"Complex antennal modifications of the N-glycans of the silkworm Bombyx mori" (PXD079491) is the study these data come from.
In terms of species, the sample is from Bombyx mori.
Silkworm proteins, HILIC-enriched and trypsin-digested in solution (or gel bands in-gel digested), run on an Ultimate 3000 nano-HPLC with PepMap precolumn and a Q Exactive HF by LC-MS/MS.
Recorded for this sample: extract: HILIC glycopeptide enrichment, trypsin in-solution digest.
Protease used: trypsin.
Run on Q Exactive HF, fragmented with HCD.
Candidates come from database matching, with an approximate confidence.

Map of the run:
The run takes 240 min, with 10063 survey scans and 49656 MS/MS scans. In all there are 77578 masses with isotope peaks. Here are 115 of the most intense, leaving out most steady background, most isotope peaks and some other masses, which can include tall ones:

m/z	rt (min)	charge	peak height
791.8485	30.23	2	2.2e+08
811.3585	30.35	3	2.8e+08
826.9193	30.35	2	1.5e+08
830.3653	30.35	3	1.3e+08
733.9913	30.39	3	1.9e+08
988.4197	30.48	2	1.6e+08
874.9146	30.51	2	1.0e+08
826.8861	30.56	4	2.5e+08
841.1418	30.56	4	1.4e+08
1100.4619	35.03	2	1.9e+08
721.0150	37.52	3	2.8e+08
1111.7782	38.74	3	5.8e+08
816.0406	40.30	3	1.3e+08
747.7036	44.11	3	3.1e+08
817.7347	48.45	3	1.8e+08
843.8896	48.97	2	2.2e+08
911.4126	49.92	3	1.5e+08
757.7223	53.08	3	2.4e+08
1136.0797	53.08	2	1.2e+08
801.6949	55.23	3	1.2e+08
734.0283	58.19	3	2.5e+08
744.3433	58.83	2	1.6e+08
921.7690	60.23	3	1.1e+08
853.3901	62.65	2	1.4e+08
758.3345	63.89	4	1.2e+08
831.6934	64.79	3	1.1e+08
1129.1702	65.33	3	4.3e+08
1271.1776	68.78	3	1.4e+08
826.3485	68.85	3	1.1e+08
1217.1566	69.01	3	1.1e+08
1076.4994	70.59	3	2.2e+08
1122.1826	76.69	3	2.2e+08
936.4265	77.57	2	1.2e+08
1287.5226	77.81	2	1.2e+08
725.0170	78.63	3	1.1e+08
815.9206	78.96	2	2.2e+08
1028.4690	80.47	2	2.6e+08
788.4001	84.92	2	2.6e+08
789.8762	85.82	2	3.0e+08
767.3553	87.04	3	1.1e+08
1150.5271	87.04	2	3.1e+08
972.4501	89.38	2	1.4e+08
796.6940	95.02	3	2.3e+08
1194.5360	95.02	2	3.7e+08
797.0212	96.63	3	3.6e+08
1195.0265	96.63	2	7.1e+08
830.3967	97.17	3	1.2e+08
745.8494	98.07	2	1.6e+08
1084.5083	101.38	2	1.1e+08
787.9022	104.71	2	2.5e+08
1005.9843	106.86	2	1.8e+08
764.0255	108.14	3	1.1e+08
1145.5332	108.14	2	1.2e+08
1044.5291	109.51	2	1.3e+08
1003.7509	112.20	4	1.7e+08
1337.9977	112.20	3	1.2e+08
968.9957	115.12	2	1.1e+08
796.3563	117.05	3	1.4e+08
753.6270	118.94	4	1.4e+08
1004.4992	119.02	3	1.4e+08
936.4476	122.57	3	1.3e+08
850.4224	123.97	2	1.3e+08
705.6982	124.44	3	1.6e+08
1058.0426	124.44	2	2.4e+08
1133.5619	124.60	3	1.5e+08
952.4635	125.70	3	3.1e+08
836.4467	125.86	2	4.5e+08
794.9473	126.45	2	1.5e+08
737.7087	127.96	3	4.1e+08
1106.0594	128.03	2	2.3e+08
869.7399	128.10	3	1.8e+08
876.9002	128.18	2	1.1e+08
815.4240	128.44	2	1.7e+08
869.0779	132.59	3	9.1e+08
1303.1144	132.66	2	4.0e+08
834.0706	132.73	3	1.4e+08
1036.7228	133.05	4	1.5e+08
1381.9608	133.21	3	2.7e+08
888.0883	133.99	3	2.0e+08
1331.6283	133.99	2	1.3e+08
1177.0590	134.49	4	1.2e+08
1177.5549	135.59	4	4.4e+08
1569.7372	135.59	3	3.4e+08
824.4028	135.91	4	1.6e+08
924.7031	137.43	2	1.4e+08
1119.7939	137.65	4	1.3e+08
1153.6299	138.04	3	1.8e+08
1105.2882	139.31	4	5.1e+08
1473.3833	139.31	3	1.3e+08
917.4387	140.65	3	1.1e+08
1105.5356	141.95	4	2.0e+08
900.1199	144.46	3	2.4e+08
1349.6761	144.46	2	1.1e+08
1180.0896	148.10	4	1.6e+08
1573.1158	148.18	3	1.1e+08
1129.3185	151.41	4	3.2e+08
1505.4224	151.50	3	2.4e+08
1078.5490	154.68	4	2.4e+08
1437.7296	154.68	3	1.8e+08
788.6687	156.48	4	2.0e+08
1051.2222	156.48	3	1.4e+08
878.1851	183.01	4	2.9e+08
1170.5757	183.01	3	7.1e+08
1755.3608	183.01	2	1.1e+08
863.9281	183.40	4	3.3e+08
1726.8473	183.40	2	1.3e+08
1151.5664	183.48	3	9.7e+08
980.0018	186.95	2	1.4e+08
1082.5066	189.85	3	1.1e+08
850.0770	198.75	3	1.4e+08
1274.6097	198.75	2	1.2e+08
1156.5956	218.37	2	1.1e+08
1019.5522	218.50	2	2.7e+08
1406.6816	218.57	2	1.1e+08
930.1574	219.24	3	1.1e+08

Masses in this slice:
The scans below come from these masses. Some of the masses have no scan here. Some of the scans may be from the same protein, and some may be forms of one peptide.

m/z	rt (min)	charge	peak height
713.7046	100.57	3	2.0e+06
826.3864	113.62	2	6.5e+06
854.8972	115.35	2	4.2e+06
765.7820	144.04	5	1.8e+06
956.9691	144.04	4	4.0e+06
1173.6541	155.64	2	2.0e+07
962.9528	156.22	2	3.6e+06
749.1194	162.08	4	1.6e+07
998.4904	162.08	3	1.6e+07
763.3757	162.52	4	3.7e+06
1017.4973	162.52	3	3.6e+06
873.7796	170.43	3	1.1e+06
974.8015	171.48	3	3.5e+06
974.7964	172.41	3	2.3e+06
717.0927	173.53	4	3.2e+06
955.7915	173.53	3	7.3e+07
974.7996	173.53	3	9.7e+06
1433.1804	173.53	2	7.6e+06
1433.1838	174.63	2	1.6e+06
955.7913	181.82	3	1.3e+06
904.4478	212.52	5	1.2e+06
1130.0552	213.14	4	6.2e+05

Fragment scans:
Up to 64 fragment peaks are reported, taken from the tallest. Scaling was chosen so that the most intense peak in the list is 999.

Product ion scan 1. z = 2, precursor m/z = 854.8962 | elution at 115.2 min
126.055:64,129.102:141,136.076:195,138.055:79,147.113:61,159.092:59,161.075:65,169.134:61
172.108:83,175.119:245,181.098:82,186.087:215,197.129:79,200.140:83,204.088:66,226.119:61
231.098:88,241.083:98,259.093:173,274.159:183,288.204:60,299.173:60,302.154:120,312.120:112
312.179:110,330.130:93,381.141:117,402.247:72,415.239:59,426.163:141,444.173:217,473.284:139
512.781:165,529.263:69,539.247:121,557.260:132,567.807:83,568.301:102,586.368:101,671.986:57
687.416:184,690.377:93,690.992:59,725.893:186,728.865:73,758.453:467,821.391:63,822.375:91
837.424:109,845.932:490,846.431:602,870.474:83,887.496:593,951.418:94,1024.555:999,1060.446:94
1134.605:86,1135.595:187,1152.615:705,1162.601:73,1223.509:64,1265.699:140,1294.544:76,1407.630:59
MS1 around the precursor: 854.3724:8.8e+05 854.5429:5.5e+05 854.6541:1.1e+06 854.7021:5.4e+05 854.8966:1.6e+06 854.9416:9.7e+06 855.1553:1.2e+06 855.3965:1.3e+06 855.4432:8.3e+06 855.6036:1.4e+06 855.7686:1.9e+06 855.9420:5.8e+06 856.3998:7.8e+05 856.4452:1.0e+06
Ranking:
1. (cam)-MLLAYGGQDFEDHR (confidence 30%)
Explained peaks: 136.076 [imm. Y], 161.075 [a1], 175.119 [y1], 274.159 [a2], 302.154 [b2], 312.179 [y2], 415.239 [b3], 1060.446 [y9], 1223.509 [y10], 1294.544 [y11], 1407.630 [y12]

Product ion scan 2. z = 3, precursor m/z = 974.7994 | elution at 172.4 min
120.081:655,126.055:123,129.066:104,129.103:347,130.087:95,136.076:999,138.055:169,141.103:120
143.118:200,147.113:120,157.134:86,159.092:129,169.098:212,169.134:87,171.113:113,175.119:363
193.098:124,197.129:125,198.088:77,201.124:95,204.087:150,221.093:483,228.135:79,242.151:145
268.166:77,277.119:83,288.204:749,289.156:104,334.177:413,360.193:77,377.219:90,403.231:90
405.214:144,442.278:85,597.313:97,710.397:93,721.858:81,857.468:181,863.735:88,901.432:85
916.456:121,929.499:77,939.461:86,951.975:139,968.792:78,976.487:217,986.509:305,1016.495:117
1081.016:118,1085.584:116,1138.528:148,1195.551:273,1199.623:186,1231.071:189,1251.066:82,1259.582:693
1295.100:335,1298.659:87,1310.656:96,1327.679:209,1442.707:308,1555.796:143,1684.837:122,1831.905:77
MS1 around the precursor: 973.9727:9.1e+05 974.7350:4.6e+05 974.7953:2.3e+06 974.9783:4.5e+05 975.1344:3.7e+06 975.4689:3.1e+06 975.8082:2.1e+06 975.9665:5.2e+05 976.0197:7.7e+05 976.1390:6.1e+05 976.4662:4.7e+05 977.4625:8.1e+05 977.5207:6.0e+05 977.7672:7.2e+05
Ranking:
1. YGLAGANDEEAFEIDQNVEFLH(cam)DIR (confidence 90%)
Explained peaks: 120.081 [imm. F], 129.066 [int(AG)], 136.076 [imm. Y], 143.118 [int(GL-28)], 171.113 [int(GL)], 175.119 [y1], 193.098 [a2], 221.093 [b2], 242.151 [int(GLA)], 277.119 [int(FE)], 288.204 [y2], 334.177 [b3], 377.219 [a4], 403.231 [y3], 405.214 [b4], 597.313 [y4], 710.397 [y5], 721.858 [y11(2+)], 857.468 [y6], 863.735 [y22(3+)], 901.432 [y23(3+)], 916.456 [y14(2+)], 951.975 [y15(2+)], 968.792 [prec-18(3+)], 986.509 [y7], 1016.495 [y16(2+)], 1081.016 [y17(2+)], 1085.584 [y8], 1138.528 [y18(2+)], 1195.551 [y19(2+)], 1199.623 [y9], 1231.071 [y20(2+)], 1251.066 [y21-17(2+)], 1259.582 [y21(2+)], 1295.100 [y22(2+)], 1310.656 [y10-17], 1327.679 [y10], 1442.707 [y11], 1555.796 [y12], 1684.837 [y13], 1831.905 [y14]

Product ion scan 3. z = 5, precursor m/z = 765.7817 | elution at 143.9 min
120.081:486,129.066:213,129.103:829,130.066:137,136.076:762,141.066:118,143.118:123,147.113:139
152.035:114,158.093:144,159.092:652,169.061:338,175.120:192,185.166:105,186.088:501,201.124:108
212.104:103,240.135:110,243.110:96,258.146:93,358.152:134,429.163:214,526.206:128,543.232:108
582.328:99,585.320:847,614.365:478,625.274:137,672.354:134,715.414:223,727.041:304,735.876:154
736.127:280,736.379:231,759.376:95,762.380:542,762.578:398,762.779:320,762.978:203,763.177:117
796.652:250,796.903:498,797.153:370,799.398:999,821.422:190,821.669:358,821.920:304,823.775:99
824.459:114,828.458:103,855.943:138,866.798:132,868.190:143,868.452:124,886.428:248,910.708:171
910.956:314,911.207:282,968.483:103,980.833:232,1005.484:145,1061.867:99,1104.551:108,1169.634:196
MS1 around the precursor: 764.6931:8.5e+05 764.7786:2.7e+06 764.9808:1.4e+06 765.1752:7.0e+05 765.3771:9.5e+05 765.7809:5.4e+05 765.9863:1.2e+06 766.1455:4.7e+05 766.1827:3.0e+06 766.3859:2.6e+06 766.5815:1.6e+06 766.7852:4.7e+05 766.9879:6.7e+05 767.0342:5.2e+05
Ranking:
1. GQGNWVGWPGIHLEDPNEKIPESDPNDKTPTAGLR (confidence 90%)
Explained peaks: 158.093 [a2], 159.092 [imm. W], 169.061 [b2-17], 175.120 [y1], 186.088 [b2], 243.110 [b3], 358.152 [int(GNW)], 429.163 [int(PESD)], 526.206 [b5-17], 543.232 [b5], 582.328 [int(PNEKI)], 585.320 [y11(2+)], 614.365 [y6], 625.274 [b6-17], 715.414 [y7], 727.041 [y20(3+)], 762.380 [prec-17(5+)], 762.578 [prec-17(5+)+i], 762.779 [prec-17(5+)+2i], 762.978 [prec-17(5+)+3i], 799.398 [y15(2+)], 855.943 [y16(2+)], 980.833 [y27(3+)], 1061.867 [y29(3+)], 1169.634 [y11]

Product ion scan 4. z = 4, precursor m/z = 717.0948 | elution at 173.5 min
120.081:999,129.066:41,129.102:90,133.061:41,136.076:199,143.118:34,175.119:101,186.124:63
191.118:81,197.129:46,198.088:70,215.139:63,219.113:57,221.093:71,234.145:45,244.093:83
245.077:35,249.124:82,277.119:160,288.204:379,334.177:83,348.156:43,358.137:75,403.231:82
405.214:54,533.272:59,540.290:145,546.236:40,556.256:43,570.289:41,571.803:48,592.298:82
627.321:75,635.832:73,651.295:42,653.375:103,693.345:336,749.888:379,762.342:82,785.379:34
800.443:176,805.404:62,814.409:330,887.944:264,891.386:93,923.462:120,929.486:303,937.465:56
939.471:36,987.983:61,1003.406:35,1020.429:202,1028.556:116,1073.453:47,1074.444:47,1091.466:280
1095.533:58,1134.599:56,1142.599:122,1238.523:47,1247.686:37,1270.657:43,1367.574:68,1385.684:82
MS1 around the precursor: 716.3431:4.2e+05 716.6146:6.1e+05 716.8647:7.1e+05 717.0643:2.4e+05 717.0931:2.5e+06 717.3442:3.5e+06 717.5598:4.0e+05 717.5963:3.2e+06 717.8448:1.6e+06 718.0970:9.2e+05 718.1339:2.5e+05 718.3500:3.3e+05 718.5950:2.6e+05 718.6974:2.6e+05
Relative to scan 2, the neutral mass is about 57.03 Da lighter. Recurring here: scan 2's b2, b3, b4, y1, y2 and y3. Shifted by that mass: that scan's y4 to 540.290, y5 to 653.375, y6 to 800.443, y7 to 929.486, y8 to 1028.556.
Ranking:
1. YGLAGANDEEAFEIDQNVEFLHDIR (confidence 99%)
Explained peaks: 120.081 [imm. F], 129.066 [int(AG)], 136.076 [imm. Y], 175.119 [y1], 191.118 [int(AF-28)], 219.113 [int(AF)], 221.093 [b2], 244.093 [int(DQ)], 245.077 [int(DE)], 249.124 [int(FE-28)], 277.119 [int(FE)], 288.204 [y2], 334.177 [b3], 348.156 [int(EAF)], 358.137 [int(DQN)], 403.231 [y3], 405.214 [b4], 533.272 [b6], 540.290 [y4], 571.803 [y9(2+)], 592.298 [y14(3+)], 627.321 [y10-17(2+)], 635.832 [y10(2+)], 653.375 [y5], 693.345 [y11(2+)], 749.888 [y12(2+)], 762.342 [b8], 800.443 [y6], 805.404 [y13-18(2+)], 814.409 [y13(2+)], 887.944 [y14(2+)], 891.386 [b9], 923.462 [y15(2+)], 929.486 [y7], 987.983 [y16(2+)], 1003.406 [b10-17], 1020.429 [b10], 1028.556 [y8], 1073.453 [b11-18], 1074.444 [b11-17], 1091.466 [b11], 1142.599 [y9], 1270.657 [y10], 1367.574 [b13], 1385.684 [y11]

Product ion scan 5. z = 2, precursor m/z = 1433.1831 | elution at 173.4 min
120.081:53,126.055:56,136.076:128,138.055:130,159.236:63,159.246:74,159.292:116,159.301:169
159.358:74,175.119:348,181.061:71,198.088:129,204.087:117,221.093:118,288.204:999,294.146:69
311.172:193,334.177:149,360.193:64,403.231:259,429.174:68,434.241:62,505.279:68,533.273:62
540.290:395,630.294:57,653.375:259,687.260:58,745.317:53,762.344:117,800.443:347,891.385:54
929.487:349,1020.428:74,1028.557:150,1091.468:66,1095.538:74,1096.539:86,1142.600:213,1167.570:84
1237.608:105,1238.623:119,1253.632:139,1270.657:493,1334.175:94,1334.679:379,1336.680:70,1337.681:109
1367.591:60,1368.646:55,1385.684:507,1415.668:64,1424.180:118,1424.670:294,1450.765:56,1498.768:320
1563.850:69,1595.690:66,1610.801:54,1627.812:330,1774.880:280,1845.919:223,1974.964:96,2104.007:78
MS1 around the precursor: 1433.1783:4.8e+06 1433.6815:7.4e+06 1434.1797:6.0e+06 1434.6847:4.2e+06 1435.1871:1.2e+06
Same neutral mass as scan 4, in a different charge state and at about the same time. Recurring here: that scan's y4, y5, y6, y7, y8, y9, y10 and y11.
Ranking:
1. YGLAGANDEEAFEIDQNVEFLHDIR (confidence 99%)
Explained peaks: 120.081 [imm. F], 136.076 [imm. Y], 175.119 [y1], 221.093 [b2], 288.204 [y2], 334.177 [b3], 403.231 [y3], 505.279 [a6], 533.273 [b6], 540.290 [y4], 630.294 [b7-17], 653.375 [y5], 745.317 [b8-17], 762.344 [b8], 800.443 [y6], 891.385 [b9], 929.487 [y7], 1020.428 [b10], 1028.557 [y8], 1091.468 [b11], 1142.600 [y9], 1253.632 [y10-17], 1270.657 [y10], 1367.591 [b13], 1368.646 [y11-17], 1385.684 [y11], 1424.180 [prec-18(2+)], 1424.670 [prec-17(2+)], 1498.768 [y12], 1595.690 [b15], 1627.812 [y13], 1774.880 [y14], 1845.919 [y15], 1974.964 [y16], 2104.007 [y17]

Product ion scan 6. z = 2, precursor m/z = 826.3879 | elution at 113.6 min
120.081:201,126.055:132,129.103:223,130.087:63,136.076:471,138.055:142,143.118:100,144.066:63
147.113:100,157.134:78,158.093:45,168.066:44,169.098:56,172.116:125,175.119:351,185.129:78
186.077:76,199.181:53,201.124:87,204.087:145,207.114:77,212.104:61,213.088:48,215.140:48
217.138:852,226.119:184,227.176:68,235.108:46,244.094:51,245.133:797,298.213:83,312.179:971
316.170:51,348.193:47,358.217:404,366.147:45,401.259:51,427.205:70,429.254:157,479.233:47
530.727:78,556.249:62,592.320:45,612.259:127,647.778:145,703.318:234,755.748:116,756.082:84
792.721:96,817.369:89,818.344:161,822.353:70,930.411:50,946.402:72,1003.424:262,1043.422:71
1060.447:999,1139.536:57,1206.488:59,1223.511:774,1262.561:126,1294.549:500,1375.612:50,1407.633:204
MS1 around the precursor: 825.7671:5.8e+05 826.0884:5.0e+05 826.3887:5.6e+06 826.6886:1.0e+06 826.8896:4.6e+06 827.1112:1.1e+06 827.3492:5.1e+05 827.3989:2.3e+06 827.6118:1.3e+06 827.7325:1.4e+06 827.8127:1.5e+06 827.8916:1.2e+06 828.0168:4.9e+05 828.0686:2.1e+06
Ranking:
1. MLLAYGGQDFEDHR (confidence 99%)
Explained peaks: 120.081 [imm. F], 136.076 [imm. Y], 157.134 [int(LA-28)], 158.093 [y1-17], 175.119 [y1], 185.129 [int(LA)], 199.181 [int(LL-28)], 207.114 [int(AY-28)], 217.138 [a2], 227.176 [int(LL)], 235.108 [int(AY)], 244.094 [int(QD)], 245.133 [b2], 298.213 [int(LLA)], 312.179 [y2], 348.193 [int(LAY)], 358.217 [b3], 401.259 [a4], 427.205 [y3], 429.254 [b4], 530.727 [y9(2+)], 556.249 [y4], 592.320 [b5], 612.259 [y10(2+)], 647.778 [y11(2+)], 703.318 [y5], 818.344 [y6], 946.402 [y7], 1003.424 [y8], 1043.422 [y9-17], 1060.447 [y9], 1206.488 [y10-17], 1223.511 [y10], 1294.549 [y11], 1407.633 [y12]

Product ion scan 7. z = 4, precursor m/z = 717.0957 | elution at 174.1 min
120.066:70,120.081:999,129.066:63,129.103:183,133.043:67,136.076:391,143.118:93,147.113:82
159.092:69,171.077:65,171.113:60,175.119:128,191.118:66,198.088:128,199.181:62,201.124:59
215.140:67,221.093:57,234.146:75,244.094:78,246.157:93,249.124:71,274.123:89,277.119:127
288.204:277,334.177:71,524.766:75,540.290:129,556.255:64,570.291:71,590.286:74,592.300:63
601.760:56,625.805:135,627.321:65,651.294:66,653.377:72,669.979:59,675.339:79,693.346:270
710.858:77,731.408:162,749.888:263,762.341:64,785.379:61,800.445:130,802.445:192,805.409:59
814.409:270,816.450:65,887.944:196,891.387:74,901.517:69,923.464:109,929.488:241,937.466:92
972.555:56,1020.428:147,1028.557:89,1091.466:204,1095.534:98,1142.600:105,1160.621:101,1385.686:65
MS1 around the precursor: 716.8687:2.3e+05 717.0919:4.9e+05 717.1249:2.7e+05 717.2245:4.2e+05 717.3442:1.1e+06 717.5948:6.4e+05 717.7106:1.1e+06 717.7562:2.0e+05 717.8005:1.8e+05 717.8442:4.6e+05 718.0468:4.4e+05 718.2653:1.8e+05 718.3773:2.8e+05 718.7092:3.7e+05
The same neutral mass as scan 5, at another charge. The peaks in common include that scan's y2, y4, y5, y6, y7, y8, y9 and y11.
Ranking:
1. YGLAGANDEEAFEIDQNVEFLHDIR (confidence 99%)
Explained peaks: 120.081 [imm. F], 129.066 [int(AG)], 136.076 [imm. Y], 143.118 [int(GL-28)], 171.113 [int(GL)], 175.119 [y1], 221.093 [b2], 244.094 [int(DQ)], 249.124 [int(FE-28)], 277.119 [int(FE)], 288.204 [y2], 334.177 [b3], 540.290 [y4], 592.300 [y14(3+)], 627.321 [y10-17(2+)], 653.377 [y5], 693.346 [y11(2+)], 749.888 [y12(2+)], 762.341 [b8], 800.445 [y6], 805.409 [y13-18(2+)], 814.409 [y13(2+)], 887.944 [y14(2+)], 891.387 [b9], 923.464 [y15(2+)], 929.488 [y7], 1020.428 [b10], 1028.557 [y8], 1091.466 [b11], 1142.600 [y9], 1385.686 [y11]

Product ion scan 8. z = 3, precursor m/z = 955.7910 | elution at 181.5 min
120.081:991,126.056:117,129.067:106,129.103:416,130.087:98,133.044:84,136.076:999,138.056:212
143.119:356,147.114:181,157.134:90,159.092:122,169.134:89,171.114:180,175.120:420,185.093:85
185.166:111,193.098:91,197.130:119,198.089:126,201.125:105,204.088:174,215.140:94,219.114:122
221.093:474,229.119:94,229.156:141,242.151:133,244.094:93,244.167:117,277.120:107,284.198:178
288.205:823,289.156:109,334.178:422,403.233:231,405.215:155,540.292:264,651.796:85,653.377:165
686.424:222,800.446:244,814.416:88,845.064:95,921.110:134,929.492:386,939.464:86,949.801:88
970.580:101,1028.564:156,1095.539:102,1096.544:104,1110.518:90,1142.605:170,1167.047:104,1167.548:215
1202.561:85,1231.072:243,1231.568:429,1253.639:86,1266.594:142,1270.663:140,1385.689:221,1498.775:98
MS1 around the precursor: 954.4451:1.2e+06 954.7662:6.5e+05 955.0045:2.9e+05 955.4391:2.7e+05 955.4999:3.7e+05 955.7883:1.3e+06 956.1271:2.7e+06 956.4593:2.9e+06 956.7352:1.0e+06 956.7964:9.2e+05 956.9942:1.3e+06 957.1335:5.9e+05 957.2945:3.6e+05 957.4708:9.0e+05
The same neutral mass as scan 5, in a different charge state, but 8 min later. Recurring here: scan 5's y5, y6, y7, y8, y9, y10, y11 and y12.
Ranking:
1. YGLAGANDEEAFEIDQNVEFLHDIR (confidence 99%)
Explained peaks: 120.081 [imm. F], 129.067 [int(AG)], 136.076 [imm. Y], 143.119 [int(GL-28)], 171.114 [int(GL)], 175.120 [y1], 193.098 [a2], 201.125 [int(ID-28)], 219.114 [int(AF)], 221.093 [b2], 229.119 [int(ID)], 242.151 [int(GLA)], 244.094 [int(DQ)], 277.120 [int(FE)], 288.205 [y2], 334.178 [b3], 403.233 [y3], 405.215 [b4], 540.292 [y4], 653.377 [y5], 800.446 [y6], 814.416 [y13(2+)], 929.492 [y7], 1028.564 [y8], 1142.605 [y9], 1167.047 [y19(2+)], 1167.548 [y19(2+)+i], 1202.561 [y20(2+)], 1231.072 [y21(2+)], 1231.568 [y21(2+)+i], 1253.639 [y10-17], 1266.594 [y22(2+)], 1270.663 [y10], 1385.689 [y11], 1498.775 [y12]

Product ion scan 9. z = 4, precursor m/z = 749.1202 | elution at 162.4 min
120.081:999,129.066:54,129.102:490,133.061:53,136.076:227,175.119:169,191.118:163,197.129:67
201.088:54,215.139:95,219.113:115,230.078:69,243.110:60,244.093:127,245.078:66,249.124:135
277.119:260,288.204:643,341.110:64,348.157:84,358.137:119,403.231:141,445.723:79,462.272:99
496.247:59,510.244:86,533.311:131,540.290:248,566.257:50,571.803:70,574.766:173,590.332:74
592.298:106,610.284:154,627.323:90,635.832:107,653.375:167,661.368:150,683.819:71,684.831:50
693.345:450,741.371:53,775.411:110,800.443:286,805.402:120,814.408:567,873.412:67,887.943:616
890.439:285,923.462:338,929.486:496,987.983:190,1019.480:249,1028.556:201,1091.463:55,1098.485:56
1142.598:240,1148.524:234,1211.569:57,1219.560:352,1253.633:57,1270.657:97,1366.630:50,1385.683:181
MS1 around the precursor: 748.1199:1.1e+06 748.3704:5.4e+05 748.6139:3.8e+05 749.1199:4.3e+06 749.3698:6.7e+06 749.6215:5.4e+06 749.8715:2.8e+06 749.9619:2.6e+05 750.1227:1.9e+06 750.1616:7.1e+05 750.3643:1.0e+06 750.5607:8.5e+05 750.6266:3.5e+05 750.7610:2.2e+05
Compared with scan 2, the neutral mass is about 71.08 Da heavier. Shared peaks include that scan's y1, y2 and y3.
Ranking:
1. KYGLAGANDEEAFEIDQNVEFLHDIR (confidence 99%)
Explained peaks: 120.081 [imm. F], 129.066 [int(AG)], 136.076 [imm. Y], 175.119 [y1], 191.118 [int(AF-28)], 201.088 [int(EA)], 219.113 [int(AF)], 230.078 [int(ND)], 243.110 [int(QN)], 244.093 [int(DQ)], 245.078 [int(DE)], 249.124 [int(FE-28)], 277.119 [int(FE)], 288.204 [y2], 348.157 [int(EAF)], 358.137 [int(DQN)], 403.231 [y3], 445.723 [b9(2+)], 462.272 [b4], 510.244 [b10(2+)], 533.311 [b5], 540.290 [y4], 566.257 [b11-17(2+)], 571.803 [y9(2+)], 574.766 [b11(2+)], 590.332 [b6], 592.298 [y14(3+)], 610.284 [b12(2+)], 627.323 [y10-17(2+)], 635.832 [y10(2+)], 653.375 [y5], 661.368 [b7], 683.819 [b13(2+)], 684.831 [y11-17(2+)], 693.345 [y11(2+)], 741.371 [y12-17(2+)], 775.411 [b8], 800.443 [y6], 805.402 [y13-18(2+)], 814.408 [y13(2+)], 873.412 [b9-17], 887.943 [y14(2+)], 890.439 [b9], 923.462 [y15(2+)], 929.486 [y7], 987.983 [y16(2+)], 1019.480 [b10], 1028.556 [y8], 1142.598 [y9], 1148.524 [b11], 1219.560 [b12], 1253.633 [y10-17], 1270.657 [y10], 1366.630 [b13], 1385.683 [y11]

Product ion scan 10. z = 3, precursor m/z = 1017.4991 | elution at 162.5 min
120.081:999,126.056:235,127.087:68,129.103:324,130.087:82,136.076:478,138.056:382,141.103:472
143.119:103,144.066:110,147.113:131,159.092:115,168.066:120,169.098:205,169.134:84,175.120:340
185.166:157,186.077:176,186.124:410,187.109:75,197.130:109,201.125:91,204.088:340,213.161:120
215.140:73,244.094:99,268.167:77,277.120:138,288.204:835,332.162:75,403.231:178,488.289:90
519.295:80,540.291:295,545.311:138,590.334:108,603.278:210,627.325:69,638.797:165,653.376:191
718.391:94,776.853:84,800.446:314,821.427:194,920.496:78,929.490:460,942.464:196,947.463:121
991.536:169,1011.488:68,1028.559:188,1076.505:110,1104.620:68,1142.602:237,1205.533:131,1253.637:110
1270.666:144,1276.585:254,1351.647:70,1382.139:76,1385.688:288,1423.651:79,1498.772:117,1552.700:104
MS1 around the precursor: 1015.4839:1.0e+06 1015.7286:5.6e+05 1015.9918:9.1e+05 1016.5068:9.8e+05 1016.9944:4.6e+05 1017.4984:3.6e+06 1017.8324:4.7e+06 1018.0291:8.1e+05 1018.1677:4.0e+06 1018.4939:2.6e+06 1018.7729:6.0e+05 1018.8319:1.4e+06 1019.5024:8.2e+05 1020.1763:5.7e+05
Compared with scan 9, this peptide measures about 57.02 Da heavier. Shared peaks include that scan's y4, y5, y6, y7, y8, y9, y10 and y11. Moved by the same mass: scan 9's b4 to 519.295, b5 to 590.334, b7 to 718.391, b9 to 947.463, b10 to 1076.505.
Ranking:
1. (cam)-KYGLAGANDEEAFEIDQNVEFLHDIR (confidence 55%)
2. K(cam)YGLAGANDEEAFEIDQNVEFLHDIR (confidence 30%)
Same sequence; the site is what is uncertain.
Explained peaks (first sequence): 120.081 [imm. F], 136.076 [imm. Y], 175.120 [y1], 186.124 [b1], 244.094 [int(DQ)], 277.120 [int(FE)], 288.204 [y2], 332.162 [b2-17], 403.231 [y3], 519.295 [b4], 540.291 [y4], 590.334 [b5], 603.278 [b11(2+)], 627.325 [y10-17(2+)], 638.797 [b12(2+)], 653.376 [y5], 718.391 [b7], 776.853 [b14(2+)], 800.446 [y6], 929.490 [y7], 947.463 [b9], 1011.488 [prec-18(3+)], 1028.559 [y8], 1076.505 [b10], 1142.602 [y9], 1253.637 [y10-17], 1270.666 [y10], 1276.585 [b12], 1351.647 [y24(2+)], 1382.139 [b24(2+)], 1385.688 [y11], 1423.651 [b13], 1498.772 [y12], 1552.700 [b14]

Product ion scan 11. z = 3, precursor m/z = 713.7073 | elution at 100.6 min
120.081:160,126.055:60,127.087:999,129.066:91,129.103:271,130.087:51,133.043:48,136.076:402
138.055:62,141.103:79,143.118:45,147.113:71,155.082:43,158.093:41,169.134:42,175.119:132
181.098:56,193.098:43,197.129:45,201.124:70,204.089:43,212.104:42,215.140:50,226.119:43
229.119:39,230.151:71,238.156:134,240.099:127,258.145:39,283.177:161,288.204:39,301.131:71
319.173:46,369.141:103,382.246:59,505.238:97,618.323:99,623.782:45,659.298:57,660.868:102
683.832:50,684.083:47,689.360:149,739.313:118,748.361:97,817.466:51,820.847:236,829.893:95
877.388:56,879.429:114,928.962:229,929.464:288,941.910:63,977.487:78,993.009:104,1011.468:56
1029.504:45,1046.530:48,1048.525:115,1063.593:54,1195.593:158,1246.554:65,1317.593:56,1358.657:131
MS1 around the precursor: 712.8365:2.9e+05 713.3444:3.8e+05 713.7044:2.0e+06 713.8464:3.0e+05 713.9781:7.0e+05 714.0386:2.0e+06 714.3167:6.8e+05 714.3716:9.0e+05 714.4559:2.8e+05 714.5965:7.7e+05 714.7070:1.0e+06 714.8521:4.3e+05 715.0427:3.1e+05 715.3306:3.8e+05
Ranking:
1. (cam)-PKVVYHYFAC(cam)KALGESGR (confidence 85%)
Explained peaks: 120.081 [imm. F], 127.087 [a1], 133.043 [imm. C(cam)], 136.076 [imm. Y], 155.082 [b1], 158.093 [y1-17], 175.119 [y1], 283.177 [b2], 301.131 [int(YH)], 319.173 [y3], 382.246 [b3], 505.238 [y5], 618.323 [y6], 689.360 [y7], 748.361 [y13(2+)], 829.893 [y14(2+)], 879.429 [y15(2+)], 928.962 [y16(2+)], 929.464 [y16(2+)+i], 977.487 [y9], 993.009 [y17(2+)], 1048.525 [y10], 1195.593 [y11], 1358.657 [y12]

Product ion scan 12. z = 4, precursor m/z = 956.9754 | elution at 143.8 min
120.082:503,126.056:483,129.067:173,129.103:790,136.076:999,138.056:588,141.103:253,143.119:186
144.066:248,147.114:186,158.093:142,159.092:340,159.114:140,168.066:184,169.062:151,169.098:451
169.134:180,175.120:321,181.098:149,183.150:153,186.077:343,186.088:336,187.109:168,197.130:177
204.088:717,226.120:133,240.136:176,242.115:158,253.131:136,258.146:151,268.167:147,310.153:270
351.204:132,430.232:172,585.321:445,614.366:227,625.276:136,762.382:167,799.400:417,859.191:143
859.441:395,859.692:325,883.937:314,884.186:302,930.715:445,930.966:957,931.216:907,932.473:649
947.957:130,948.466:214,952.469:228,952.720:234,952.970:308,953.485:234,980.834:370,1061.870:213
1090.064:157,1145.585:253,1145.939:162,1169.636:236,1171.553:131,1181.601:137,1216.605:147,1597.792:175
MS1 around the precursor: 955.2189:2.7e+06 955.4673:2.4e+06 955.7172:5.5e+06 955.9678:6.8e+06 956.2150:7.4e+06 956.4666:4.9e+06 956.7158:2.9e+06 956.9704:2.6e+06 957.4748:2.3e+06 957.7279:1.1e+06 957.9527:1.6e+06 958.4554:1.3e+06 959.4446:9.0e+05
Same neutral mass as scan 3, in a different charge state and at about the same time. Shared peaks include scan 3's b2, y1, y6, y11, y11(2+), y15(2+), y27(3+) and y29(3+).
Ranking:
1. GQGNWVGWPGIHLEDPNEKIPESDPNDKTPTAGLR (confidence 90%)
Explained peaks: 158.093 [a2], 159.092 [imm. W], 169.062 [b2-17], 175.120 [y1], 186.088 [b2], 268.167 [int(PGI)], 585.321 [y11(2+)], 614.366 [y6], 625.276 [b6-17], 799.400 [y15(2+)], 952.469 [prec-18(4+)], 952.720 [prec-17(4+)], 952.970 [prec-17(4+)+i], 980.834 [y27(3+)], 1061.870 [y29(3+)], 1090.064 [y20(2+)], 1169.636 [y11], 1597.792 [y15]

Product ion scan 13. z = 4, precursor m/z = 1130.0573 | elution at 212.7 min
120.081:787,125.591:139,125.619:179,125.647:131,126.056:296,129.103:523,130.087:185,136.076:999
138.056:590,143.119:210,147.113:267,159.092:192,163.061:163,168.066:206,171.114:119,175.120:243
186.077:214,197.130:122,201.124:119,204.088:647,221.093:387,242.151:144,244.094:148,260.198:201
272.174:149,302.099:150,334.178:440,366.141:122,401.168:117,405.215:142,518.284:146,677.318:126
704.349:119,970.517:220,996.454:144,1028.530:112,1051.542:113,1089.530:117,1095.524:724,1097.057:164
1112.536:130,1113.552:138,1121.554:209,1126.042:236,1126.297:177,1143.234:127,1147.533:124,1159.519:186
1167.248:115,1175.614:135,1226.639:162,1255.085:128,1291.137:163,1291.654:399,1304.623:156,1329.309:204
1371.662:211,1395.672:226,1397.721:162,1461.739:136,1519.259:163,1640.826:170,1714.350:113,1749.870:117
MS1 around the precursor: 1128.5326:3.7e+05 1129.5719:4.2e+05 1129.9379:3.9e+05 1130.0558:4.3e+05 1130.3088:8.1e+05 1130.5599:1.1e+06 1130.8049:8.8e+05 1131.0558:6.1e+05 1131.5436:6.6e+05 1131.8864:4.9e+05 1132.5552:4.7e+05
Against scan 2, this peptide measures about 1594.82 Da heavier. Recurring here: scan 2's b2, b3 and b4. Shifted by that mass, divided by the ion's charge: scan 2's y11(2+) to 1519.259 (y26(2+) here).
Ranking:
1. YGLAGANDEEAFEIDQNVEFLHDIRAKAAAVYYEADEELK (confidence 90%)
Explained peaks: 120.081 [imm. F], 129.103 [y1-18], 130.087 [y1-17], 136.076 [imm. Y], 147.113 [y1], 221.093 [b2], 242.151 [int(GLA)], 260.198 [y2], 334.178 [b3], 405.215 [b4], 518.284 [y4], 704.349 [y6], 970.517 [y17(2+)], 996.454 [y8], 1159.519 [y9], 1226.639 [y21(2+)], 1371.662 [y36(3+)], 1397.721 [y24(2+)], 1461.739 [y25(2+)], 1519.259 [y26(2+)]

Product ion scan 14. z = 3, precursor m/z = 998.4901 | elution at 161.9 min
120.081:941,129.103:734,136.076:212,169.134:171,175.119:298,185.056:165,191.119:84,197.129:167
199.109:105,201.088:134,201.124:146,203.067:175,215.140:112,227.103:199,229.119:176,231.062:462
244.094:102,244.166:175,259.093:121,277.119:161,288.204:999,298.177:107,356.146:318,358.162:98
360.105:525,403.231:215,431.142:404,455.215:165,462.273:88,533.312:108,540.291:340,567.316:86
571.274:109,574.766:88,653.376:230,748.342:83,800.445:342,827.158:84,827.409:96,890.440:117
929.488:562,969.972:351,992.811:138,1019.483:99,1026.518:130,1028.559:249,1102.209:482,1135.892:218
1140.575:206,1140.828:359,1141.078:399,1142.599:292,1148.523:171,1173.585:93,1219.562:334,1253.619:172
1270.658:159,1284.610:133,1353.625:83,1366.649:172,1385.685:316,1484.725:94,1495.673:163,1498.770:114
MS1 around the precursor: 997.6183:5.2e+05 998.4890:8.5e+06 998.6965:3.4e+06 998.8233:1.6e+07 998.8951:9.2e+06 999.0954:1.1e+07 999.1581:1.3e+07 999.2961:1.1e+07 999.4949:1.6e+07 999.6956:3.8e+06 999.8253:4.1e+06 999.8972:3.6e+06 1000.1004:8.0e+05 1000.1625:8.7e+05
The same neutral mass as scan 9, at another charge. The peaks in common include that scan's y4, y5, y6, y7, y8, y9, y10 and y11.
Ranking:
1. KYGLAGANDEEAFEIDQNVEFLHDIR (confidence 99%)
Explained peaks: 120.081 [imm. F], 136.076 [imm. Y], 175.119 [y1], 201.088 [int(EA)], 201.124 [int(ID-28)], 229.119 [int(ID)], 244.094 [int(DQ)], 259.093 [int(EE)], 277.119 [int(FE)], 288.204 [y2], 358.162 [int(EID)], 403.231 [y3], 462.273 [b4], 533.312 [b5], 540.291 [y4], 574.766 [b11(2+)], 653.376 [y5], 748.342 [b14(2+)], 800.445 [y6], 890.440 [b9], 929.488 [y7], 992.811 [prec-17(3+)], 1019.483 [b10], 1028.559 [y8], 1142.599 [y9], 1148.523 [b11], 1219.562 [b12], 1270.658 [y10], 1353.625 [b24(2+)], 1385.685 [y11], 1495.673 [b14], 1498.770 [y12]

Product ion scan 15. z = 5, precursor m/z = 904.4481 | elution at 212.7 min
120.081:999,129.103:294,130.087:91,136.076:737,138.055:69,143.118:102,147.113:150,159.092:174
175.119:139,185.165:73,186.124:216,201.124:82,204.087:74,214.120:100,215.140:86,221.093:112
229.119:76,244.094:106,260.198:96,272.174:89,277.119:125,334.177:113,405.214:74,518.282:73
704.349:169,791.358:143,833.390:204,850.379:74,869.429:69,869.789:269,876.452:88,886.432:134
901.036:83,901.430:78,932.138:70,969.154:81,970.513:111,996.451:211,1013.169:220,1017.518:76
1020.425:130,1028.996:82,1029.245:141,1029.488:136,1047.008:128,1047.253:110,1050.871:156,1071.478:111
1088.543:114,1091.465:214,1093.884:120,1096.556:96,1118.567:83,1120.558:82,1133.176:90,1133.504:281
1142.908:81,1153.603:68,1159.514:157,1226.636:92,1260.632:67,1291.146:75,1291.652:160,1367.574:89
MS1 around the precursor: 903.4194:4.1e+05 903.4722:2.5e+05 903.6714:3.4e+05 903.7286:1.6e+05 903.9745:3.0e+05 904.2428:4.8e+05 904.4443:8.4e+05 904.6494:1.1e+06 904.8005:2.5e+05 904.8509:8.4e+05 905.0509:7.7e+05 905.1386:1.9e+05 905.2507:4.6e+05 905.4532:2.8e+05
Ranking:
1. YGLAGANDEEAFEIDQNVEFLHDIRAKAAAVYYEADEELK as its M+1 isotope (confidence 85%)
2. YGLAGANDEEAFEIDQN(deam)VEFLHDIRAKAAAVYYEADEELK (confidence 10%)
Deamidation and a 13C precursor both add about 1 Da.
Explained peaks (first sequence): 120.081 [imm. F], 129.103 [y1-18], 130.087 [y1-17], 136.076 [imm. Y], 147.113 [y1], 186.124 [int(NV-28)], 201.124 [int(ID-28)], 214.120 [int(NV)], 221.093 [b2], 229.119 [int(ID)], 244.094 [int(DQ)], 260.198 [y2], 277.119 [int(FE)], 334.177 [b3], 405.214 [b4], 518.282 [y4], 704.349 [y6], 833.390 [y7], 932.138 [y24(3+)], 970.513 [y17(2+)], 996.451 [y8], 1013.169 [y26(3+)], 1020.425 [b10], 1050.871 [y27(3+)], 1091.465 [b11], 1093.884 [y28(3+)], 1096.556 [y19(2+)], 1142.908 [y29(3+)], 1159.514 [y9], 1226.636 [y21(2+)], 1291.146 [y22(2+)], 1291.652 [y22(2+)+i], 1367.574 [b13]

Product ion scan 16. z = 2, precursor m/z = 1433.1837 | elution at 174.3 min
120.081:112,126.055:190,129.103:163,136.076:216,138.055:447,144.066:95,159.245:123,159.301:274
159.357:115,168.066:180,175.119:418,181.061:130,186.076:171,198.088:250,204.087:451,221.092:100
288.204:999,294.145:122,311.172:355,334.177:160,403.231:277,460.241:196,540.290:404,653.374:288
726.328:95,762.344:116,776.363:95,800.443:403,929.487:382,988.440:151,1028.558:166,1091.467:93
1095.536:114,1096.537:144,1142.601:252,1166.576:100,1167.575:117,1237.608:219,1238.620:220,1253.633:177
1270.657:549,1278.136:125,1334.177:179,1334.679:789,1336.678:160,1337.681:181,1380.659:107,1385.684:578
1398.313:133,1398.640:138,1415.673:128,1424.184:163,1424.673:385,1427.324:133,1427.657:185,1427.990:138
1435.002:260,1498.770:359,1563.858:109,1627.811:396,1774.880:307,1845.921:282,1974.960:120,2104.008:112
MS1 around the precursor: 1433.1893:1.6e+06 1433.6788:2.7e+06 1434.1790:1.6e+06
The same neutral mass as scan 7, at another charge and at about the same time. The peaks in common include scan 7's y2, y4, y5, y6, y7, y8, y9 and y11.
Ranking:
1. YGLAGANDEEAFEIDQNVEFLHDIR (confidence 99%)
Explained peaks: 120.081 [imm. F], 136.076 [imm. Y], 175.119 [y1], 221.092 [b2], 288.204 [y2], 334.177 [b3], 403.231 [y3], 540.290 [y4], 653.374 [y5], 762.344 [b8], 800.443 [y6], 929.487 [y7], 1028.558 [y8], 1091.467 [b11], 1142.601 [y9], 1253.633 [y10-17], 1270.657 [y10], 1385.684 [y11], 1424.673 [prec-17(2+)], 1498.770 [y12], 1627.811 [y13], 1774.880 [y14], 1845.921 [y15], 1974.960 [y16], 2104.008 [y17]

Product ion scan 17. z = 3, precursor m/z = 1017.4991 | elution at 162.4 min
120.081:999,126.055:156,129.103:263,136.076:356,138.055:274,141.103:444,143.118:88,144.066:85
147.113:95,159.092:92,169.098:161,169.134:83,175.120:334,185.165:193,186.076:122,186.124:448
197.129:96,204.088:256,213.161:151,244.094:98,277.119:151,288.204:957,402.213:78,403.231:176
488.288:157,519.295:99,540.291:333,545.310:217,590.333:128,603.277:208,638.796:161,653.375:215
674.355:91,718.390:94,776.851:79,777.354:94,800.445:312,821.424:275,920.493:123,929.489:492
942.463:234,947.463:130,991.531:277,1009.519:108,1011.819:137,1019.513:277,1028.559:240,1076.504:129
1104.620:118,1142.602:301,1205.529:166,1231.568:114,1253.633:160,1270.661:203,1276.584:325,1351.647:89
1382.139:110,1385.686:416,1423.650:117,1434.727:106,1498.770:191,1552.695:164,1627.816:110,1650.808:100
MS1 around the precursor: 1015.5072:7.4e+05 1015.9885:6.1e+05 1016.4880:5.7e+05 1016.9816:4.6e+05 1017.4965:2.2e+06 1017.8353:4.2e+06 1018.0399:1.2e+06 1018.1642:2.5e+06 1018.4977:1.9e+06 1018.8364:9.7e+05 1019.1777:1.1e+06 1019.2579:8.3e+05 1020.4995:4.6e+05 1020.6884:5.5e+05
Against scan 9, the neutral mass is about 57.02 Da heavier. Shared peaks include that scan's y4, y5, y6, y7, y8, y9, y10 and y11. Moved by the same mass: that scan's b4 to 519.295, b5 to 590.333, b7 to 718.390, b9 to 947.463, b10 to 1076.504.
Ranking:
1. (cam)-KYGLAGANDEEAFEIDQNVEFLHDIR (confidence 60%)
2. K(cam)YGLAGANDEEAFEIDQNVEFLHDIR (confidence 25%)
Same sequence; the site is what is uncertain.
Explained peaks (first sequence): 120.081 [imm. F], 136.076 [imm. Y], 175.120 [y1], 186.124 [b1], 244.094 [int(DQ)], 277.119 [int(FE)], 288.204 [y2], 403.231 [y3], 519.295 [b4], 540.291 [y4], 590.333 [b5], 603.277 [b11(2+)], 638.796 [b12(2+)], 653.375 [y5], 718.390 [b7], 776.851 [b14(2+)], 777.354 [b14(2+)+i], 800.445 [y6], 929.489 [y7], 947.463 [b9], 1011.819 [prec-17(3+)], 1028.559 [y8], 1076.504 [b10], 1142.602 [y9], 1253.633 [y10-17], 1270.661 [y10], 1276.584 [b12], 1351.647 [y24(2+)], 1382.139 [b24(2+)], 1385.686 [y11], 1423.650 [b13], 1498.770 [y12], 1552.695 [b14], 1627.816 [y13]

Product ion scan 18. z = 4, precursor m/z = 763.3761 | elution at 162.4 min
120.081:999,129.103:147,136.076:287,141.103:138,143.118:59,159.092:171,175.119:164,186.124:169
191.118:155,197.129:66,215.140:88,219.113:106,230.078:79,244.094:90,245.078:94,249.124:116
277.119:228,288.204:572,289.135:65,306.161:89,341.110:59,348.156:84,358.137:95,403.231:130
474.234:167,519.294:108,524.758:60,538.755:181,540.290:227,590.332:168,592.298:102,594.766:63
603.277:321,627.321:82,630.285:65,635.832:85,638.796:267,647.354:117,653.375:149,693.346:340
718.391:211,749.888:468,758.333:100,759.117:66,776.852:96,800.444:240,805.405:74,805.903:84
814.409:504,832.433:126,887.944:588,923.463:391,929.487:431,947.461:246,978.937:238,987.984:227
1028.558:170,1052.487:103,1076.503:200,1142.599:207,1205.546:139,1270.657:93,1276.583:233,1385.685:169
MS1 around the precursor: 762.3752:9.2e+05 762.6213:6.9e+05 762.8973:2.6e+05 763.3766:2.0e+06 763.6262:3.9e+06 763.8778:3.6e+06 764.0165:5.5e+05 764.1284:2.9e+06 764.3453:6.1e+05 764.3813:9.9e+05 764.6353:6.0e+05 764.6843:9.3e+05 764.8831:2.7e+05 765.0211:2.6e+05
Ranking:
1. (cam)-KYGLAGANDEEAFEIDQNVEFLHDIR (confidence 35%)
2. K(cam)YGLAGANDEEAFEIDQNVEFLHDIR (confidence 25%)
Same sequence; the site is what is uncertain.
Explained peaks (first sequence): 120.081 [imm. F], 136.076 [imm. Y], 175.119 [y1], 186.124 [b1], 191.118 [int(AF-28)], 219.113 [int(AF)], 230.078 [int(ND)], 244.094 [int(DQ)], 245.078 [int(DE)], 249.124 [int(FE-28)], 277.119 [int(FE)], 288.204 [y2], 348.156 [int(EAF)], 358.137 [int(DQN)], 403.231 [y3], 474.234 [b9(2+)], 519.294 [b4], 538.755 [b10(2+)], 540.290 [y4], 590.332 [b5], 592.298 [y14(3+)], 594.766 [b11-17(2+)], 603.277 [b11(2+)], 627.321 [y10-17(2+)], 630.285 [b12-17(2+)], 635.832 [y10(2+)], 638.796 [b12(2+)], 647.354 [b6], 653.375 [y5], 693.346 [y11(2+)], 718.391 [b7], 749.888 [y12(2+)], 759.117 [prec-17(4+)], 776.852 [b14(2+)], 800.444 [y6], 805.405 [y13-18(2+)], 805.903 [y13-17(2+)], 814.409 [y13(2+)], 832.433 [b8], 887.944 [y14(2+)], 923.463 [y15(2+)], 929.487 [y7], 947.461 [b9], 987.984 [y16(2+)], 1028.558 [y8], 1076.503 [b10], 1142.599 [y9], 1205.546 [b11], 1270.657 [y10], 1276.583 [b12], 1385.685 [y11]

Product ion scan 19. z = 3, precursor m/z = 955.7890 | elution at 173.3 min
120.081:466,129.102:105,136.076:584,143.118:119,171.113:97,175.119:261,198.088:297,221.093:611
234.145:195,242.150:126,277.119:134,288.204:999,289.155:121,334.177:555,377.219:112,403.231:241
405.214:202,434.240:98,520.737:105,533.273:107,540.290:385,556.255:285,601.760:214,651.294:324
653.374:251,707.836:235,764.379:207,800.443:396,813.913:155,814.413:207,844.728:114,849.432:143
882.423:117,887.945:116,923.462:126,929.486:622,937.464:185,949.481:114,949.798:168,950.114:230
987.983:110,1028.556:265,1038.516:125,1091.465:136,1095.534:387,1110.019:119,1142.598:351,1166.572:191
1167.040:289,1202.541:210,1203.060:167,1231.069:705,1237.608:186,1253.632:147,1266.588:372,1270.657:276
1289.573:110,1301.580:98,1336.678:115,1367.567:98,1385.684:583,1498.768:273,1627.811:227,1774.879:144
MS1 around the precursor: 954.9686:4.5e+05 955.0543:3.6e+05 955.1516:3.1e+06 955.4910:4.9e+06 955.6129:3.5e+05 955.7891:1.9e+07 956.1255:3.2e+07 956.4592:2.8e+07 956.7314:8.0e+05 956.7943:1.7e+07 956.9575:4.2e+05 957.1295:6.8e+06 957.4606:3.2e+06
Same neutral mass as scan 4, in a different charge state and at about the same time. Shared peaks include that scan's y8, y9, y10, y11, y13(2+), y14(2+), y15(2+) and y16(2+).
Ranking:
1. YGLAGANDEEAFEIDQNVEFLHDIR (confidence 99%)
Explained peaks: 120.081 [imm. F], 136.076 [imm. Y], 143.118 [int(GL-28)], 171.113 [int(GL)], 175.119 [y1], 221.093 [b2], 242.150 [int(GLA)], 277.119 [int(FE)], 288.204 [y2], 334.177 [b3], 377.219 [a4], 403.231 [y3], 405.214 [b4], 533.273 [b6], 540.290 [y4], 653.374 [y5], 800.443 [y6], 814.413 [y13(2+)], 844.728 [y22(3+)], 882.423 [y23(3+)], 887.945 [y14(2+)], 923.462 [y15(2+)], 929.486 [y7], 950.114 [prec-17(3+)], 987.983 [y16(2+)], 1028.556 [y8], 1091.465 [b11], 1110.019 [y18(2+)], 1142.598 [y9], 1167.040 [y19(2+)], 1231.069 [y21(2+)], 1253.632 [y10-17], 1266.588 [y22(2+)], 1270.657 [y10], 1289.573 [b23(2+)], 1367.567 [b13], 1385.684 [y11], 1498.768 [y12], 1627.811 [y13], 1774.879 [y14]

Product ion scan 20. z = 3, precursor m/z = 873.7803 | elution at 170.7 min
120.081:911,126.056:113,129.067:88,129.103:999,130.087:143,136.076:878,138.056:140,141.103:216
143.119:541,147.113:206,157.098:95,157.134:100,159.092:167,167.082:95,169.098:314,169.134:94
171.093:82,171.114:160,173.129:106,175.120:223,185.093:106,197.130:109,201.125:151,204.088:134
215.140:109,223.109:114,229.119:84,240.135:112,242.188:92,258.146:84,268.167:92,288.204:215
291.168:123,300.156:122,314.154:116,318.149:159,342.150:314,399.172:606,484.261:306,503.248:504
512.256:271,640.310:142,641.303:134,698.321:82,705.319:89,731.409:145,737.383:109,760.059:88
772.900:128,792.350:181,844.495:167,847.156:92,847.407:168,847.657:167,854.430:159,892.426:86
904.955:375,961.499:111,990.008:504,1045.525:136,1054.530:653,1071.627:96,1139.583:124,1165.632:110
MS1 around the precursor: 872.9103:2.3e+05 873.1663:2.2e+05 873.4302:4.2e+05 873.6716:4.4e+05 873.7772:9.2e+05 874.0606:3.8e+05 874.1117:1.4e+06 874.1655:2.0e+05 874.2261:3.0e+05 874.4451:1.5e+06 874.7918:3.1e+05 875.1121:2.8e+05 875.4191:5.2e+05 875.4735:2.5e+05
Ranking:
1. (pyro)-QMVGIEGITYAGNHGLEILHPDGSK (confidence 99%)
Explained peaks: 129.067 [int(AG)], 129.103 [y1-18], 130.087 [y1-17], 136.076 [imm. Y], 143.119 [int(GI-28)], 147.113 [y1], 157.098 [int(VG)], 171.114 [int(GI)], 197.130 [int(IT-18)], 215.140 [int(IT)], 291.168 [y3], 300.156 [int(GIE)], 314.154 [a3], 342.150 [b3], 399.172 [b4], 484.261 [a5], 503.248 [y5], 512.256 [b5], 640.310 [y6], 641.303 [b6], 698.321 [b7], 737.383 [y14(2+)], 760.059 [y22(3+)], 772.900 [y15(2+)], 854.430 [y16(2+)], 904.955 [y17(2+)], 961.499 [y18(2+)], 990.008 [y19(2+)], 1045.525 [y20-18(2+)], 1054.530 [y20(2+)], 1139.583 [y22(2+)], 1165.632 [y11]

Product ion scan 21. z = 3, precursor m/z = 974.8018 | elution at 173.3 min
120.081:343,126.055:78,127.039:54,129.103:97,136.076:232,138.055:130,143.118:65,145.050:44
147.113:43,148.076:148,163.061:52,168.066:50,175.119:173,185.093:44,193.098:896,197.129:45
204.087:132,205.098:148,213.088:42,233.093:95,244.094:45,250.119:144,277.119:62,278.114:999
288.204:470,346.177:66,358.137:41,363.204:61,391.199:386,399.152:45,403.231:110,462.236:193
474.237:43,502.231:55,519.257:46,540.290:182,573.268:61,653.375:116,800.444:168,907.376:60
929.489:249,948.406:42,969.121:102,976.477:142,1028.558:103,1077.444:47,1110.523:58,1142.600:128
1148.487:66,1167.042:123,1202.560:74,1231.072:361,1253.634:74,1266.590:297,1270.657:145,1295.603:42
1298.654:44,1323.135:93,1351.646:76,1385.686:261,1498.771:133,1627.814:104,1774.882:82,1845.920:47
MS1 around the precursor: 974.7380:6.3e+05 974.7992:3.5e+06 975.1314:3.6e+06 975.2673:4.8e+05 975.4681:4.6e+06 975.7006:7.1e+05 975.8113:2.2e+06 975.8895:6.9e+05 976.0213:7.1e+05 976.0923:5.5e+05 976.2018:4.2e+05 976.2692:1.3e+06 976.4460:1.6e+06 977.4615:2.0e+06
The same precursor as scan 2. A modification may sit on another residue here, which would move the fragments between the two sites. Recurring here: scan 2's y1, y2 and y3.
Ranking:
1. (cam)-YGLAGANDEEAFEIDQNVEFLHDIR (confidence 90%)
Explained peaks: 120.081 [imm. F], 136.076 [imm. Y], 175.119 [y1], 193.098 [a1], 244.094 [int(DQ)], 250.119 [a2], 277.119 [int(FE)], 278.114 [b2], 288.204 [y2], 358.137 [int(DQN)], 363.204 [a3], 391.199 [b3], 403.231 [y3], 462.236 [b4], 519.257 [b5], 540.290 [y4], 653.375 [y5], 800.444 [y6], 929.489 [y7], 948.406 [b9], 969.121 [prec-17(3+)], 1028.558 [y8], 1077.444 [b10], 1142.600 [y9], 1148.487 [b11], 1167.042 [y19(2+)], 1202.560 [y20(2+)], 1231.072 [y21(2+)], 1253.634 [y10-17], 1266.590 [y22(2+)], 1270.657 [y10], 1323.135 [y23(2+)], 1351.646 [y24(2+)], 1385.686 [y11], 1498.771 [y12], 1627.814 [y13], 1774.882 [y14], 1845.920 [y15]

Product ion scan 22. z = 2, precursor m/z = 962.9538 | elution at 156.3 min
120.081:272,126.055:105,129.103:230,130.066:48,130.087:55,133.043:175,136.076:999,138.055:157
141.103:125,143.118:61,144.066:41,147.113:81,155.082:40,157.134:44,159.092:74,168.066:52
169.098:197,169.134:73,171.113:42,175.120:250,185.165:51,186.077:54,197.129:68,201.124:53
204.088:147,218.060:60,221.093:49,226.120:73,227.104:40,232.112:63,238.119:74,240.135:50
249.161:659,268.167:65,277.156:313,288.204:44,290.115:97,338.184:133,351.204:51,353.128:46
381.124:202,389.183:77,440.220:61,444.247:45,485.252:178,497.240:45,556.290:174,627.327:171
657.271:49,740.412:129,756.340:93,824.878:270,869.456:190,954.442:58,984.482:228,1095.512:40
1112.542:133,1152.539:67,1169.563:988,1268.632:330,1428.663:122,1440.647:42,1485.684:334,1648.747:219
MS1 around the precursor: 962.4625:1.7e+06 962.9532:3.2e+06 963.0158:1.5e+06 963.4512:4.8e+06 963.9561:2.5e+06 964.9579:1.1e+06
Ranking:
1. YIYGC(cam)VGQDELAAFYR (confidence 99%)
Explained peaks: 120.081 [imm. F], 133.043 [imm. C(cam)], 136.076 [imm. Y], 175.120 [y1], 218.060 [int(GC(cam))], 221.093 [int(YG)], 249.161 [a2], 277.156 [b2], 338.184 [y2], 381.124 [int(YGC(cam))], 440.220 [b3], 485.252 [y3], 497.240 [b4], 556.290 [y4], 627.327 [y5], 657.271 [b5], 740.412 [y6], 756.340 [b6], 824.878 [y14(2+)], 869.456 [y7], 954.442 [prec-17(2+)], 984.482 [y8], 1095.512 [y9-17], 1112.542 [y9], 1152.539 [y10-17], 1169.563 [y10], 1268.632 [y11], 1428.663 [y12], 1440.647 [b13], 1485.684 [y13], 1648.747 [y14]

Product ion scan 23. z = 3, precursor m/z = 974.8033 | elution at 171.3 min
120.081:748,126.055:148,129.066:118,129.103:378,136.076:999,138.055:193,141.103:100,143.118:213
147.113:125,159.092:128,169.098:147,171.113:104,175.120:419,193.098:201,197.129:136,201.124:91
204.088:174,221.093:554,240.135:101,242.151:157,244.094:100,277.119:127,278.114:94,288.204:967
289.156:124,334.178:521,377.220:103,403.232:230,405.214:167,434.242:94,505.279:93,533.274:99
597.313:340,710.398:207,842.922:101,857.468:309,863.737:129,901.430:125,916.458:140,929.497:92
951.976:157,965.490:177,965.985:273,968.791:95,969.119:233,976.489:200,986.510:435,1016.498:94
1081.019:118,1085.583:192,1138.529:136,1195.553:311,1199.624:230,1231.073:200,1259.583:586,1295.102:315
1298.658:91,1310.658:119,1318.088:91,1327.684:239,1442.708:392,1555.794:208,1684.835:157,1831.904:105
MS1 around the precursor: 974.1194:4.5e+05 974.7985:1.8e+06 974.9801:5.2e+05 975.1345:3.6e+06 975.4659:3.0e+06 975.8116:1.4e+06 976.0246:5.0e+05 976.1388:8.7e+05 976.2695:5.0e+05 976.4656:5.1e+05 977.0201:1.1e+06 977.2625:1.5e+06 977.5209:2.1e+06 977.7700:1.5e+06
The same precursor as scan 21, but 2 min earlier. A modification may sit on another residue here, which would move the fragments between the two sites. Shared peaks include that scan's y1, y2 and y3.
Ranking:
1. YGLAGANDEEAFEIDQNVEFLH(cam)DIR (confidence 90%)
Explained peaks: 120.081 [imm. F], 129.066 [int(AG)], 136.076 [imm. Y], 143.118 [int(GL-28)], 171.113 [int(GL)], 175.120 [y1], 193.098 [a2], 221.093 [b2], 242.151 [int(GLA)], 244.094 [int(DQ)], 277.119 [int(FE)], 288.204 [y2], 334.178 [b3], 377.220 [a4], 403.232 [y3], 405.214 [b4], 505.279 [a6], 533.274 [b6], 597.313 [y4], 710.398 [y5], 842.922 [y13(2+)], 857.468 [y6], 863.737 [y22(3+)], 901.430 [y23(3+)], 916.458 [y14(2+)], 951.976 [y15(2+)], 968.791 [prec-18(3+)], 969.119 [prec-17(3+)], 986.510 [y7], 1016.498 [y16(2+)], 1081.019 [y17(2+)], 1085.583 [y8], 1138.529 [y18(2+)], 1195.553 [y19(2+)], 1199.624 [y9], 1231.073 [y20(2+)], 1259.583 [y21(2+)], 1295.102 [y22(2+)], 1310.658 [y10-17], 1318.088 [b23(2+)], 1327.684 [y10], 1442.708 [y11], 1555.794 [y12], 1684.835 [y13], 1831.904 [y14]

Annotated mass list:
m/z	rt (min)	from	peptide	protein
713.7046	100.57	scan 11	(cam)-PKVVYHYFAC(cam)KALGESGR	glutathione transferase (Q7Z1E3)
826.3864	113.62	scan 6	MLLAYGGQDFEDHR	glutathione transferase (Q7Z1E3)
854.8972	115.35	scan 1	(cam)-MLLAYGGQDFEDHR (only a guess)	glutathione transferase (Q7Z1E3), if the peptide is right
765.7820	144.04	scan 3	GQGNWVGWPGIHLEDPNEKIPESDPNDKTPTAGLR	Trehalose-6-phosphate synthase (A0A8R2AHW0)
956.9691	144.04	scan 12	GQGNWVGWPGIHLEDPNEKIPESDPNDKTPTAGLR	Trehalose-6-phosphate synthase (A0A8R2AHW0)
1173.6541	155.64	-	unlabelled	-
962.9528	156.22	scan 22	YIYGC(cam)VGQDELAAFYR	Trehalose-6-phosphate synthase (A0A8R2AHW0)
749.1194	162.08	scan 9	KYGLAGANDEEAFEIDQNVEFLHDIR	glutathione transferase (Q7Z1E3)
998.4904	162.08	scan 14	KYGLAGANDEEAFEIDQNVEFLHDIR	glutathione transferase (Q7Z1E3)
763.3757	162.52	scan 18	(cam)-KYGLAGANDEEAFEIDQNVEFLHDIR (only a guess)	glutathione transferase (Q7Z1E3), if the peptide is right
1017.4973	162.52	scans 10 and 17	(cam)-KYGLAGANDEEAFEIDQNVEFLHDIR (site uncertain)	glutathione transferase (Q7Z1E3)
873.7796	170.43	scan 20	(pyro)-QMVGIEGITYAGNHGLEILHPDGSK	Trehalose-6-phosphate synthase (A0A8R2AHW0)
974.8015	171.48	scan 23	YGLAGANDEEAFEIDQNVEFLH(cam)DIR	glutathione transferase (Q7Z1E3)
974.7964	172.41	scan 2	YGLAGANDEEAFEIDQNVEFLH(cam)DIR	glutathione transferase (Q7Z1E3)
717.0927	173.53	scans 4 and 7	YGLAGANDEEAFEIDQNVEFLHDIR	glutathione transferase (Q7Z1E3)
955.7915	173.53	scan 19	YGLAGANDEEAFEIDQNVEFLHDIR	glutathione transferase (Q7Z1E3)
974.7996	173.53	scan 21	(cam)-YGLAGANDEEAFEIDQNVEFLHDIR	glutathione transferase (Q7Z1E3)
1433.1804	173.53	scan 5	YGLAGANDEEAFEIDQNVEFLHDIR	glutathione transferase (Q7Z1E3)
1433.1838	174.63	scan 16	YGLAGANDEEAFEIDQNVEFLHDIR	glutathione transferase (Q7Z1E3)
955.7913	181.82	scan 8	YGLAGANDEEAFEIDQNVEFLHDIR	glutathione transferase (Q7Z1E3)
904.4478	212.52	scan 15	YGLAGANDEEAFEIDQNVEFLHDIRAKAAAVYYEADEELK as its M+1 isotope	glutathione transferase (Q7Z1E3)
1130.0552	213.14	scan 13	YGLAGANDEEAFEIDQNVEFLHDIRAKAAAVYYEADEELK	glutathione transferase (Q7Z1E3)

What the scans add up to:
- Scans 2, 4, 5, 6, 7, 8, 9, 10, 11, 13, 14, 15, 16, 17, 19, 21 and 23: 5 peptides of glutathione transferase (692631, Q7Z1E3). These scans cover residues 2-33 and 74-114 of its 206 residues. Scans 1 and 18 may belong here too.
- Scans 3, 12, 20 and 22: 3 peptides of Trehalose-6-phosphate synthase (A0A8R2AHW0). These scans cover residues 62-96, 381-396 and 588-612 of its 829 residues.